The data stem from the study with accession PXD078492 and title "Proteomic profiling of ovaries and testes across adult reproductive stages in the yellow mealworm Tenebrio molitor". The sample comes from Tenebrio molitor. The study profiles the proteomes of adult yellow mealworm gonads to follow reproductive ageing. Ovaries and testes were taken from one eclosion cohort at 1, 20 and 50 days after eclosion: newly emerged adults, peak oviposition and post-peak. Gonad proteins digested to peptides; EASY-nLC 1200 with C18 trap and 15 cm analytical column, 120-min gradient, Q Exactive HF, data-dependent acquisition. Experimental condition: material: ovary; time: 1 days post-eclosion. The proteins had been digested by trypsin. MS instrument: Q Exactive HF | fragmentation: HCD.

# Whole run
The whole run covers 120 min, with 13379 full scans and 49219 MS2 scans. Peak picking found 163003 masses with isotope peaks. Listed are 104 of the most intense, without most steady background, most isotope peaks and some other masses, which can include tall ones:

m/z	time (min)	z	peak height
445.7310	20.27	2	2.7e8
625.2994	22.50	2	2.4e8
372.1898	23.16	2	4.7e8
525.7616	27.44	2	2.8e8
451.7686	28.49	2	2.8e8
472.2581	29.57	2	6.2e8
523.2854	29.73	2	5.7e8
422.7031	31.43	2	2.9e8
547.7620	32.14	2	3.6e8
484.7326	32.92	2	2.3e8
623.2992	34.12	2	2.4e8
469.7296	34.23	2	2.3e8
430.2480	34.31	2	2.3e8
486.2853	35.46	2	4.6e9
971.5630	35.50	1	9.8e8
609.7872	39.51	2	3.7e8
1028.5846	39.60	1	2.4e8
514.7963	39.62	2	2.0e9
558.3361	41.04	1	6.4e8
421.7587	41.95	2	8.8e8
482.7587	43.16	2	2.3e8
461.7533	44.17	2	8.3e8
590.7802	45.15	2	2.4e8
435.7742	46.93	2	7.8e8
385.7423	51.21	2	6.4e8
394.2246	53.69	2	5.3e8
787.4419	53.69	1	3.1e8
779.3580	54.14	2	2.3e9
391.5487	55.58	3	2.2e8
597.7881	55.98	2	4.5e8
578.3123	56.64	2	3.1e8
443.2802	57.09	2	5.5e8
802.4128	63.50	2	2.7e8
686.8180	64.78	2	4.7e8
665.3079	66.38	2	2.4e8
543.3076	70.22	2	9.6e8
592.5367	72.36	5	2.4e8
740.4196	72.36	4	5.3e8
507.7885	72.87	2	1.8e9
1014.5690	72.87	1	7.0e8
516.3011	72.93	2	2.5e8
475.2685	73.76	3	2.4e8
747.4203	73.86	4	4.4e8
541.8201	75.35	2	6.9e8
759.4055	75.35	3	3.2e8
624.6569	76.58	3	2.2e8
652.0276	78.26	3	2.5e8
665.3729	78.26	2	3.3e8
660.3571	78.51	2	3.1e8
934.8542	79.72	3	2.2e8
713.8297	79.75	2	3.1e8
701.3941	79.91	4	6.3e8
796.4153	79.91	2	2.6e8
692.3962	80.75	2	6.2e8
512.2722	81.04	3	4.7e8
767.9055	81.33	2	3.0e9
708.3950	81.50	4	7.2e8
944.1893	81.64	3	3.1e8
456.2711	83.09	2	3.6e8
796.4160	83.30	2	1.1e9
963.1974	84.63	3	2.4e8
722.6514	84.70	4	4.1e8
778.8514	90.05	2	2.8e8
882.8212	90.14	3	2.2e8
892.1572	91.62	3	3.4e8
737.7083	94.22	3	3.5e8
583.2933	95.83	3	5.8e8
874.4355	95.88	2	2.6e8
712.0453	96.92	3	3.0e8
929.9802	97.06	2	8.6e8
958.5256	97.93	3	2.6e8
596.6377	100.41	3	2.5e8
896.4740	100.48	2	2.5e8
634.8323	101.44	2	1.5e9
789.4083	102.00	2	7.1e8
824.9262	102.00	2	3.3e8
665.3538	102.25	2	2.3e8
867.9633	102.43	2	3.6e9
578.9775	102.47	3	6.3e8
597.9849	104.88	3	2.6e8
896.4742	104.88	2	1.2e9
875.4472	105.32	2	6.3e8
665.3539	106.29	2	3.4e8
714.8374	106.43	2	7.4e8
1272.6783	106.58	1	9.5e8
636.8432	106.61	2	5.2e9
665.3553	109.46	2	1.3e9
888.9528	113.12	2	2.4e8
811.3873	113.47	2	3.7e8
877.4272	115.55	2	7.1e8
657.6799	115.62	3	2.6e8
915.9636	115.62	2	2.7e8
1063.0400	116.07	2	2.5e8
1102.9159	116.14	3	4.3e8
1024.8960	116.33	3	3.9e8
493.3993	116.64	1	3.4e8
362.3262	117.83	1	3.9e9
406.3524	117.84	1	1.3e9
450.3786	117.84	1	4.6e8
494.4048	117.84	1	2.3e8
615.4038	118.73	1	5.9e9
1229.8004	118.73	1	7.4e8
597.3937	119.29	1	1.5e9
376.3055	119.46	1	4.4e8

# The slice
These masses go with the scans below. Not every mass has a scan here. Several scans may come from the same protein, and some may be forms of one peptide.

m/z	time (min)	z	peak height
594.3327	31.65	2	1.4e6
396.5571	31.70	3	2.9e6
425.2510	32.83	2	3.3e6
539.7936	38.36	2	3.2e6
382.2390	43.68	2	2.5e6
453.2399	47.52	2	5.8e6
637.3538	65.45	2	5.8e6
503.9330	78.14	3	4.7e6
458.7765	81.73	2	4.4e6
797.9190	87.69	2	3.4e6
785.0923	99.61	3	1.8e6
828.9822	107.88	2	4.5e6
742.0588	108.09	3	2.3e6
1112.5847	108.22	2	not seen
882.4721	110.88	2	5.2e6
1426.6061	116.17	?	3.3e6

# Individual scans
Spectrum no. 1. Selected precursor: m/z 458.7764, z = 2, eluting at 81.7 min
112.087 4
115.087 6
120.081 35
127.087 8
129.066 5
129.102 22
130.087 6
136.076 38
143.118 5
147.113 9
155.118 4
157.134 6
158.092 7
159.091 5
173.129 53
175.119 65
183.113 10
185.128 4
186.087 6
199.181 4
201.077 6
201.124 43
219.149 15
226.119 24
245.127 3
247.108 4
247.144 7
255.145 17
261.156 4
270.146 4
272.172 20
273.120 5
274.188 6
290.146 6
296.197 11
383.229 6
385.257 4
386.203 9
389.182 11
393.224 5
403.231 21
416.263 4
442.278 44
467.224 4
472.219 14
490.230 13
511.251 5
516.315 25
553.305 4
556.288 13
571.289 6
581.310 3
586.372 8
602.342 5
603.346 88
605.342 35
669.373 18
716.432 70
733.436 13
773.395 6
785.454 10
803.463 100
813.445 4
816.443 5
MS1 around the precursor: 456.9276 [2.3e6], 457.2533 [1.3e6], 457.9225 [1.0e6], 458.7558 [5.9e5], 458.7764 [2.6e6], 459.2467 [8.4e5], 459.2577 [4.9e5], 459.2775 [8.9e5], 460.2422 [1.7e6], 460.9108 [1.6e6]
Assigned peaks: 803.463 y7, 603.346 y5, 716.432 y6, 175.119 y1, 173.129 a2, 201.124 b2, 516.315 y4, 403.231 y3, 296.197 b3-H2O, 785.454 y7-H2O, 183.113 b2-H2O, 386.203 y3-NH3, 158.092 y1-NH3, 290.146 y2, 383.229 b4-H2O, 273.120 y2-NH3, 112.087 imm. R-NH3
Leading candidate: ISLSILDR
Match confidence: firm
Other contenders: nothing close
Source protein: C-1-tetrahydrofolate synthase, cytoplasmic (GEV33_003626, A0A8J6HR01)

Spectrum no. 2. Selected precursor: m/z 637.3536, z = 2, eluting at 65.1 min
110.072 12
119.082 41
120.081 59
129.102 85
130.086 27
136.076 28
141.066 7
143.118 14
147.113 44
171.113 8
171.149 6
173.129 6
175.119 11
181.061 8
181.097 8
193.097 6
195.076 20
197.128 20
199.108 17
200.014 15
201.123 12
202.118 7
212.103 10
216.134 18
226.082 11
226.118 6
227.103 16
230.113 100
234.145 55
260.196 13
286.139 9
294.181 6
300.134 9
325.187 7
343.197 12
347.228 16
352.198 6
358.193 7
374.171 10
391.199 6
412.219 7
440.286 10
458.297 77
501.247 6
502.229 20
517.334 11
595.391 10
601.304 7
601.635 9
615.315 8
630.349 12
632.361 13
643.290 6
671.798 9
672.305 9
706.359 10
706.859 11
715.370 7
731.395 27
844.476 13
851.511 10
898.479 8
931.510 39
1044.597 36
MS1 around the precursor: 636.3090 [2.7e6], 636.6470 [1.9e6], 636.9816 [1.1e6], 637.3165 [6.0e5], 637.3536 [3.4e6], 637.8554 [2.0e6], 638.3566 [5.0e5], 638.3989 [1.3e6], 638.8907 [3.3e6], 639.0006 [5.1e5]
Assigned peaks: 230.113 b2, 129.102 y1-H2O, 458.297 y4, 147.113 y1, 931.510 y9, 1044.597 y10, 130.086 y1-NH3, 731.395 y7, 844.476 y8, 260.196 y2, 630.349 y6, 343.197 b3, 440.286 y4-H2O, 212.103 b2-H2O, 412.219 b4-H2O, 325.187 b3-H2O, 202.118 a2
Leading candidate: TQLSLTGDPTIK
Match confidence: firm
Other contenders: nothing close
Source protein: C-1-tetrahydrofolate synthase, cytoplasmic (GEV33_003626, A0A8J6HR01)

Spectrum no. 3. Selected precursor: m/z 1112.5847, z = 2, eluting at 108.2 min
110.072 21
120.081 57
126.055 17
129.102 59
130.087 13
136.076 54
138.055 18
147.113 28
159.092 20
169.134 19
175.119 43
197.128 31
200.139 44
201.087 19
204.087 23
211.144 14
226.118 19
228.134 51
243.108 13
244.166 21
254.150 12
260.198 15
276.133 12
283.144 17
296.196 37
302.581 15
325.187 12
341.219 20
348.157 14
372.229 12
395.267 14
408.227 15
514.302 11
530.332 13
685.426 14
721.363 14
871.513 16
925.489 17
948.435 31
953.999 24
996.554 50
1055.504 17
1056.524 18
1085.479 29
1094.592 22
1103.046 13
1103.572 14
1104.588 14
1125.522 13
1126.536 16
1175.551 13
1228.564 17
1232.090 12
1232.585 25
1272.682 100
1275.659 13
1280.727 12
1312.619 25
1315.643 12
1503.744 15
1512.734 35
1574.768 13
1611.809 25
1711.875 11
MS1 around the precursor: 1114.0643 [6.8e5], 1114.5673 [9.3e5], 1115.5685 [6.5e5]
Assigned peaks: 129.102 y1-H2O, 120.081 imm. F, 296.196 internal-PVV, 1512.734 y14, 948.435 y9, 1085.479 y10, 147.113 y1, 1312.619 y12, 1611.809 y15, 953.999 y18 2+, 110.072 imm. H, 341.219 internal-INL, 260.198 y2, 395.267 internal-PVVV, 1103.572 precursor-H2O 2+, 130.087 y1-NH3, 514.302 b5
Leading candidate: FGLPVVVSINLHGNDSDAELK
Match confidence: good
Other contenders: nothing close
Source protein: C-1-tetrahydrofolate synthase, cytoplasmic (GEV33_003626, A0A8J6HR01)

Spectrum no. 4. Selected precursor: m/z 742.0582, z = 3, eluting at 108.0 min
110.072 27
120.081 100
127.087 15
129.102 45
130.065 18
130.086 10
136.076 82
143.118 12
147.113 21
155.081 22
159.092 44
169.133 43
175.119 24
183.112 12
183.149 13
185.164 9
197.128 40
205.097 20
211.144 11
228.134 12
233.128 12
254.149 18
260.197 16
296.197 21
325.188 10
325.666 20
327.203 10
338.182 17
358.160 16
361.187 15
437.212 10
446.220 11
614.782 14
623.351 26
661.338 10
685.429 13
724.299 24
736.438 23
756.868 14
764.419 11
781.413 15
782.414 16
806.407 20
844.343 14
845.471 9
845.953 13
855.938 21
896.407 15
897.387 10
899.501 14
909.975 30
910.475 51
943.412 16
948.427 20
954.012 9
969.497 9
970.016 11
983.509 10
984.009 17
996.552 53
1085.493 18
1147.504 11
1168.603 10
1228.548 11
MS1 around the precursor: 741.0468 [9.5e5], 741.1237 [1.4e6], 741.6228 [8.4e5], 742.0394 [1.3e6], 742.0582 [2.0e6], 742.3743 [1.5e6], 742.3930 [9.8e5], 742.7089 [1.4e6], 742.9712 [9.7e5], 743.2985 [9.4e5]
Same neutral mass as scan 3, in a different charge state and at about the same time. Recurring here: scan 3's y1, y2, y9 and y10.
Assigned peaks: 120.081 imm. F, 129.102 y1-H2O, 110.072 imm. H, 855.938 y16 2+, 147.113 y1, 296.197 internal-PVV, 205.097 b2, 806.407 y15 2+, 948.427 y9, 1085.493 y10, 260.197 y2, 756.868 y14 2+, 130.086 y1-NH3
Leading candidate: FGLPVVVSINLHGNDSDAELK
Match confidence: good
Other contenders: nothing close
Source protein: C-1-tetrahydrofolate synthase, cytoplasmic (GEV33_003626, A0A8J6HR01)

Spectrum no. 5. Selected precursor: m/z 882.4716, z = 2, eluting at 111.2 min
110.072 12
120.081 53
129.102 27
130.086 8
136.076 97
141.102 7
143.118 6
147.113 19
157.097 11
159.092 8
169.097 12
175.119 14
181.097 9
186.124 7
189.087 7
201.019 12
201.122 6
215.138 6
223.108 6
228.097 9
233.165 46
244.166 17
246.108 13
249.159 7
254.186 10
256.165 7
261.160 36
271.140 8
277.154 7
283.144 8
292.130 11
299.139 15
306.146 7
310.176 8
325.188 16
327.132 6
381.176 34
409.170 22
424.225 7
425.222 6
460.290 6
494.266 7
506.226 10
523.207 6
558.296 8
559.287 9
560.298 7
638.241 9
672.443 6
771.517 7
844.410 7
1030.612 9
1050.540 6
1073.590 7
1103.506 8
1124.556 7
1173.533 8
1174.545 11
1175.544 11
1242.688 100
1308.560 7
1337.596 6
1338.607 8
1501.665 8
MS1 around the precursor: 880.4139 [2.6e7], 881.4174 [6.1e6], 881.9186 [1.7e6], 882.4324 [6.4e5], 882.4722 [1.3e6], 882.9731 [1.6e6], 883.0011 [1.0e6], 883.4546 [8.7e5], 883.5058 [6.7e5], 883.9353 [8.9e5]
Assigned peaks: 1242.688 y11, 136.076 imm. Y, 381.176 a4, 409.170 b4, 175.119 y1, 246.108 b3, 1030.612 y9, 228.097 b3-H2O, 771.517 y7, 189.087 b2, 672.443 y6, 460.290 y4
Leading candidate: TSGYIPDC[Carbamidomethyl]VVLVATIR
Match confidence: firm
Other contenders: nothing close
Source protein: C-1-tetrahydrofolate synthase, cytoplasmic (GEV33_003626, A0A8J6HR01)

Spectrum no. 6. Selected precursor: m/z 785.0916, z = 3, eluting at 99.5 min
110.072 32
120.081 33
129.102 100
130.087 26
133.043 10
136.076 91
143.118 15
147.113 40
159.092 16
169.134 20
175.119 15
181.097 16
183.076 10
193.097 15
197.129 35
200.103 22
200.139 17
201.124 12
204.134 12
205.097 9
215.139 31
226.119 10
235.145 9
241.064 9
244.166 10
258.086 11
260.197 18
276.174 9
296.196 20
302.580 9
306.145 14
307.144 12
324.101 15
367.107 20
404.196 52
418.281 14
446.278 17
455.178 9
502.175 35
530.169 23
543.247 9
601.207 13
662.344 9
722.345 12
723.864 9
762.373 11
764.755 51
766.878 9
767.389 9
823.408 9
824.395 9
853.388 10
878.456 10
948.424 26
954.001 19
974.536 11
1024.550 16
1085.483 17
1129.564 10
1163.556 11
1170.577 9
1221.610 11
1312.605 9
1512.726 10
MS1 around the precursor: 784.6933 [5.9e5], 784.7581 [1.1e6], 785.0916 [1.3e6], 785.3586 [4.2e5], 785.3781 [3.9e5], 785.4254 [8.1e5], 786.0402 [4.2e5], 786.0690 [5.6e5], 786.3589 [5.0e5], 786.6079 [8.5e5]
Assigned peaks: 129.102 y1-H2O, 147.113 y1, 120.081 imm. F, 110.072 imm. H, 948.424 y9, 130.087 y1-NH3, 296.196 internal-PVV, 954.001 y18 2+, 260.197 y2, 446.278 b4, 1085.483 y10, 418.281 a4, 1512.726 y14, 662.344 y6, 276.174 b2, 1312.605 y12, 543.247 y10 2+
Leading candidate: KFGLPVVVSINLHGNDSDAELK as its M+1 isotope
Match confidence: good
Other contenders: nothing close
Source protein: C-1-tetrahydrofolate synthase, cytoplasmic (GEV33_003626, A0A8J6HR01)

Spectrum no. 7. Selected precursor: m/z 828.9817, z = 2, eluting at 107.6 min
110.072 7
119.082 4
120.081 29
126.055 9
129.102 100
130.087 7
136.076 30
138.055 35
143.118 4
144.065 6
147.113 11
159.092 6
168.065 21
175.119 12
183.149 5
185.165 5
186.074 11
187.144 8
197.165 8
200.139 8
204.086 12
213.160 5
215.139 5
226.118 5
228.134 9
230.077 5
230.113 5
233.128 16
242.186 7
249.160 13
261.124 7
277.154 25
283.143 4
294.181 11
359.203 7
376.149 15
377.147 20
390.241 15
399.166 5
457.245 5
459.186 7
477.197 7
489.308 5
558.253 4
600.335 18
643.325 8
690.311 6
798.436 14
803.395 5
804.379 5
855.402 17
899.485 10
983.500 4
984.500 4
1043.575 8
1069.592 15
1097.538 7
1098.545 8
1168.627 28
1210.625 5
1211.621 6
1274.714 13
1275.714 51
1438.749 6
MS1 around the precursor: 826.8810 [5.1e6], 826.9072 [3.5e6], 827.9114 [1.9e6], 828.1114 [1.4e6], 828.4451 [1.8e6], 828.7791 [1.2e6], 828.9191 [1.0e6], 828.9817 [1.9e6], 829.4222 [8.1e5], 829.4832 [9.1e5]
Assigned peaks: 129.102 y1-H2O, 136.076 imm. Y, 277.154 b2, 600.335 y6, 1069.592 y11, 390.241 b3, 798.436 y8, 249.160 a2, 147.113 y1, 899.485 y9, 130.087 y1-NH3, 489.308 b4
Leading candidate: YIIVVGITPTPLGEGK
Match confidence: firm
Other contenders: nothing close
Source protein: C-1-tetrahydrofolate synthase, cytoplasmic (GEV33_003626, A0A8J6HR01)
Probably mixed in: KIPYDTVNLNLINKPDWYFK (3+), giving 242.186 b2, 294.181 y2, 457.245 y3, 643.325 y4, 855.402 y6, 983.500 y7, 1097.538 y8, 1210.625 y9

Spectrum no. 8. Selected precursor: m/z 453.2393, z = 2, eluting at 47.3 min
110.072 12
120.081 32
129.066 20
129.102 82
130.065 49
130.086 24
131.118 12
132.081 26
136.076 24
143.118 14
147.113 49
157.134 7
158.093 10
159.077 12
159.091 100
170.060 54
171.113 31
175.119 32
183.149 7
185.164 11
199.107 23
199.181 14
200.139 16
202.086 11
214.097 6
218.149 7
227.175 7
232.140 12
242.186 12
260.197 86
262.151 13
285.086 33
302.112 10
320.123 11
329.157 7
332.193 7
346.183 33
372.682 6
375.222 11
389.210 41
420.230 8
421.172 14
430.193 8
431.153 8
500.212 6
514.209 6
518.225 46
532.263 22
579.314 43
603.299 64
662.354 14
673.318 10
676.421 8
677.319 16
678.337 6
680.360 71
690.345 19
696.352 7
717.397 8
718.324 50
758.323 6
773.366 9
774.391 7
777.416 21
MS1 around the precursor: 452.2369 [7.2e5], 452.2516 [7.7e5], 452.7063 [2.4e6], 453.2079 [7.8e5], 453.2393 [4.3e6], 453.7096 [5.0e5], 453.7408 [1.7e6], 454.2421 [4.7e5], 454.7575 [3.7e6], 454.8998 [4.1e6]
Assigned peaks: 260.197 y2, 129.102 y1-H2O, 680.360 y6, 147.113 y1, 518.225 internal-PTGFD, 579.314 y5, 389.210 y7 2+, 120.081 imm. F, 130.086 y1-NH3, 777.416 y7, 129.066 b2, 421.172 internal-TGFD, 662.354 y6-H2O, 242.186 y2-H2O, 320.123 internal-GFD, 375.222 y3
Leading candidate: GAPTGFDLK
Match confidence: firm
Other contenders: nothing close
Source protein: C-1-tetrahydrofolate synthase, cytoplasmic (GEV33_003626, A0A8J6HR01)

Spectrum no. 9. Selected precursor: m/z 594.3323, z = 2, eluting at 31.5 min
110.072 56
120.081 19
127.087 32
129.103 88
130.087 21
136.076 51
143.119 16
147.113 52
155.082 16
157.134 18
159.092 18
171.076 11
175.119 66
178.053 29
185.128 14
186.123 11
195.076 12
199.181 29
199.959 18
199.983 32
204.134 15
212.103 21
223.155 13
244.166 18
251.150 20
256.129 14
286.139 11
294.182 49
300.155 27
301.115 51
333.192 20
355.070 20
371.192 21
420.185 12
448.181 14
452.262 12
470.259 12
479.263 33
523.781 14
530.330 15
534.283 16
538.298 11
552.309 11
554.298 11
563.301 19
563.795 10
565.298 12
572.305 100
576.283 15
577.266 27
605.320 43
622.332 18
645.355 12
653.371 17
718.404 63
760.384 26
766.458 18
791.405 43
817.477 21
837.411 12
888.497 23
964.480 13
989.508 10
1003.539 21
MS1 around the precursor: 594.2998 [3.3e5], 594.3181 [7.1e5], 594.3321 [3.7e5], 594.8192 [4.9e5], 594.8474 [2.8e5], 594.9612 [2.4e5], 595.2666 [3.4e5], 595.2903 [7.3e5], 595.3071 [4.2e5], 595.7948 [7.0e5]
Assigned peaks: 175.119 y1, 718.404 y6, 605.320 y5, 300.155 b3, 888.497 y8, 817.477 y7, 371.192 b4, 1003.539 y9, 157.134 a2, 534.283 y4, 185.128 b2, 470.259 b5, 286.139 internal-DAV
Leading candidate: LADAVIAAC[Carbamidomethyl]KR
Match confidence: firm
Other contenders: nothing close
Source protein: C-1-tetrahydrofolate synthase, cytoplasmic (GEV33_003626, A0A8J6HR01)

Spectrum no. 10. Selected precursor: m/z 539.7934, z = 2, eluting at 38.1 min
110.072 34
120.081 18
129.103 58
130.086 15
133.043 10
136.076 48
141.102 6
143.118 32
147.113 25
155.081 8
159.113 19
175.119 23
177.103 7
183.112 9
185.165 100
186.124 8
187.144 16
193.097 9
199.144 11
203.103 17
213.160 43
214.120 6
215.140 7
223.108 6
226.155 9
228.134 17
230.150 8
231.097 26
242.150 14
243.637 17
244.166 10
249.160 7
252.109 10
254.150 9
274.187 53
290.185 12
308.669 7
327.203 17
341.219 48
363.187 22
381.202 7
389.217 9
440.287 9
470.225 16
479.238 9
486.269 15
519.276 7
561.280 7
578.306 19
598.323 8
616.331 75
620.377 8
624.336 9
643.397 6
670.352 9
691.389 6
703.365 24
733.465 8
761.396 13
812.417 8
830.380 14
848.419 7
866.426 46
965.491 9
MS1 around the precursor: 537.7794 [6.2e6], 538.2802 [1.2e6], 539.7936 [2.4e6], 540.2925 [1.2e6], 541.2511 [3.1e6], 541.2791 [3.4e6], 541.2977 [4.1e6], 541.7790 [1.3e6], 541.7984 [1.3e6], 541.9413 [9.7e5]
Assigned peaks: 185.165 a2, 616.331 y6, 129.103 y1-H2O, 136.076 imm. Y, 866.426 y8, 213.160 b2, 147.113 y1, 703.365 y7, 363.187 y3, 470.225 internal-PGVTD, 130.086 y1-NH3, 254.150 internal-PGV, 965.491 y9, 598.323 y6-H2O, 848.419 y8-H2O, 519.276 y5, 308.669 y6 2+
Leading candidate: IVYSPGVTDK
Match confidence: firm
Other contenders: nothing close
Source protein: C-1-tetrahydrofolate synthase, cytoplasmic (GEV33_003626, A0A8J6HR01)

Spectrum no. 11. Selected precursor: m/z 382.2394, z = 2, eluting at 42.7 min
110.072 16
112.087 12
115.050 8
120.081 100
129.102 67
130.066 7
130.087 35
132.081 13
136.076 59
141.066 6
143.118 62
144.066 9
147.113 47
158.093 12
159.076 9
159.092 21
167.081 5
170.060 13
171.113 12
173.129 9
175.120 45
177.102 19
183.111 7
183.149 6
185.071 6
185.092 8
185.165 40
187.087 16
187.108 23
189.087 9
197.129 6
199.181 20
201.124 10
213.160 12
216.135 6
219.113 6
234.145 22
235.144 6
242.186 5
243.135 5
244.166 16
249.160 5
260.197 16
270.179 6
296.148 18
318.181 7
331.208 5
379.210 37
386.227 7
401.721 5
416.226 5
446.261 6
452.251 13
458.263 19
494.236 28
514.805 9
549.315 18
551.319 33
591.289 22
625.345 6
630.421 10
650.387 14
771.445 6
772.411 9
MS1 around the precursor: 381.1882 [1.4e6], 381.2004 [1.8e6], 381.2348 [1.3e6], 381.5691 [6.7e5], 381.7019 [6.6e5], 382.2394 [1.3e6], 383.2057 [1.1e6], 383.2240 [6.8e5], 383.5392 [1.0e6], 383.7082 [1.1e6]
Assigned peaks: 120.081 imm. F, 129.102 y1-H2O, 147.113 y1, 185.165 a2, 130.087 y1-NH3, 551.319 y5, 234.145 y2, 650.387 y6, 452.251 y4, 213.160 b2, 318.181 internal-VAF, 270.179 internal-VVA, 216.135 y2-H2O
Leading candidate: IVVAFSK
Match confidence: fair
Other contenders: nothing close
Source protein: C-1-tetrahydrofolate synthase, cytoplasmic (GEV33_003626, A0A8J6HR01), if the peptide is right

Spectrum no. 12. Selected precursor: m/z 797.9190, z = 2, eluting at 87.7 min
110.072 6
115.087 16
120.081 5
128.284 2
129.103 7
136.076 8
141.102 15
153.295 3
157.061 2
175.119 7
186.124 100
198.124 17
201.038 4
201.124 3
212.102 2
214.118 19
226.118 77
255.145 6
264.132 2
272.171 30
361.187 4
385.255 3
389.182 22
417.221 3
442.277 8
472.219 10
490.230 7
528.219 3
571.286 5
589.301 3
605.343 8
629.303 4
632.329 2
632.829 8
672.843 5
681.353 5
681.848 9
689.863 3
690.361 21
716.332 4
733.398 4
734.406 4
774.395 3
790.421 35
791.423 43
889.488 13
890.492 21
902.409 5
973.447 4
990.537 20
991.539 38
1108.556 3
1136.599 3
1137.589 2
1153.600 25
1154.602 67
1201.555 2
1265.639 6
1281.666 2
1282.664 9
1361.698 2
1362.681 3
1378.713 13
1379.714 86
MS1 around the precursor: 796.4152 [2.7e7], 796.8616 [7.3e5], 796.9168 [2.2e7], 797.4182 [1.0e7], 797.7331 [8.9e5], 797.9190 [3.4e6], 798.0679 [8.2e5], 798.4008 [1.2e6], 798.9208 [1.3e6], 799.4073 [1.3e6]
Assigned peaks: no assignments
Leading candidate: no peptide assigned

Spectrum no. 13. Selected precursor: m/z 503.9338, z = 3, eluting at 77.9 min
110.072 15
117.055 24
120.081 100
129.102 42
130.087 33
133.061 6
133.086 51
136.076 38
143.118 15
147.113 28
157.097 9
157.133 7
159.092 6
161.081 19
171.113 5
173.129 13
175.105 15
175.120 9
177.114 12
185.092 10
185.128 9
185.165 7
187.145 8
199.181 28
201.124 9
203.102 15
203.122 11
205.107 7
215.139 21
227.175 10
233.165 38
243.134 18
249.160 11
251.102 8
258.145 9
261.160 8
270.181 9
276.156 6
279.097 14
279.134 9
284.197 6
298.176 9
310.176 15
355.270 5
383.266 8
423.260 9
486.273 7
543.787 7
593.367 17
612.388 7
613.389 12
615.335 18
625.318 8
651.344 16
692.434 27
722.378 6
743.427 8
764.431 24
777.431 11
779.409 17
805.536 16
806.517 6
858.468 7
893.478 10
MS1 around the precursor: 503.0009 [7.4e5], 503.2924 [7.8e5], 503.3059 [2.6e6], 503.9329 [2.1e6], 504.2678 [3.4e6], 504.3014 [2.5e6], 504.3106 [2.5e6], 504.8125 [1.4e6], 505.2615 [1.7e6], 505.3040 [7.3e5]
Assigned peaks: 120.081 imm. F, 129.102 y1-H2O, 136.076 imm. Y, 233.165 a2, 130.087 y1-NH3, 147.113 y1, 615.335 y5, 203.102 y3 2+, 258.145 y2-H2O, 625.318 y10 2+, 261.160 b2, 743.427 y6, 486.273 y8 2+, 543.787 y9 2+, 276.156 y2
Leading candidate: FLYDLDKPIEEK
Match confidence: firm
Other contenders: nothing close
Source protein: C-1-tetrahydrofolate synthase, cytoplasmic (GEV33_003626, A0A8J6HR01)

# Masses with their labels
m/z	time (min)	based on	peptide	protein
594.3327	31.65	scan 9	LADAVIAAC[Carbamidomethyl]KR	C-1-tetrahydrofolate synthase, cytoplasmic (A0A8J6HR01)
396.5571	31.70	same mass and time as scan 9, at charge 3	LADAVIAAC[Carbamidomethyl]KR	C-1-tetrahydrofolate synthase, cytoplasmic (A0A8J6HR01)
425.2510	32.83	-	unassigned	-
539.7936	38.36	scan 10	IVYSPGVTDK	C-1-tetrahydrofolate synthase, cytoplasmic (A0A8J6HR01)
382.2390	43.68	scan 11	IVVAFSK (uncertain)	C-1-tetrahydrofolate synthase, cytoplasmic (A0A8J6HR01), if the peptide is right
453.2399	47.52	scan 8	GAPTGFDLK	C-1-tetrahydrofolate synthase, cytoplasmic (A0A8J6HR01)
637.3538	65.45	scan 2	TQLSLTGDPTIK	C-1-tetrahydrofolate synthase, cytoplasmic (A0A8J6HR01)
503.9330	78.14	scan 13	FLYDLDKPIEEK	C-1-tetrahydrofolate synthase, cytoplasmic (A0A8J6HR01)
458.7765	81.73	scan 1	ISLSILDR	C-1-tetrahydrofolate synthase, cytoplasmic (A0A8J6HR01)
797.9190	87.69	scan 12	unassigned	-
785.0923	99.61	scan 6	KFGLPVVVSINLHGNDSDAELK as its M+1 isotope	C-1-tetrahydrofolate synthase, cytoplasmic (A0A8J6HR01)
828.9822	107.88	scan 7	YIIVVGITPTPLGEGK	C-1-tetrahydrofolate synthase, cytoplasmic (A0A8J6HR01)
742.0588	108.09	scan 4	FGLPVVVSINLHGNDSDAELK	C-1-tetrahydrofolate synthase, cytoplasmic (A0A8J6HR01)
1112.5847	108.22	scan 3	FGLPVVVSINLHGNDSDAELK	C-1-tetrahydrofolate synthase, cytoplasmic (A0A8J6HR01)
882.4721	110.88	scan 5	TSGYIPDC[Carbamidomethyl]VVLVATIR	C-1-tetrahydrofolate synthase, cytoplasmic (A0A8J6HR01)
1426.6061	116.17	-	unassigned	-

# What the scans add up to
- Scans 1, 2, 3, 4, 5, 6, 7, 8, 9, 10 and 13: 10 peptides of C-1-tetrahydrofolate synthase, cytoplasmic (GEV33_003626, A0A8J6HR01). These scans cover residues 134-141, 150-165, 466-481, 526-547, 577-587, 593-604, 618-627 and 646-666 of its 714 residues. Scan 11 may belong here too.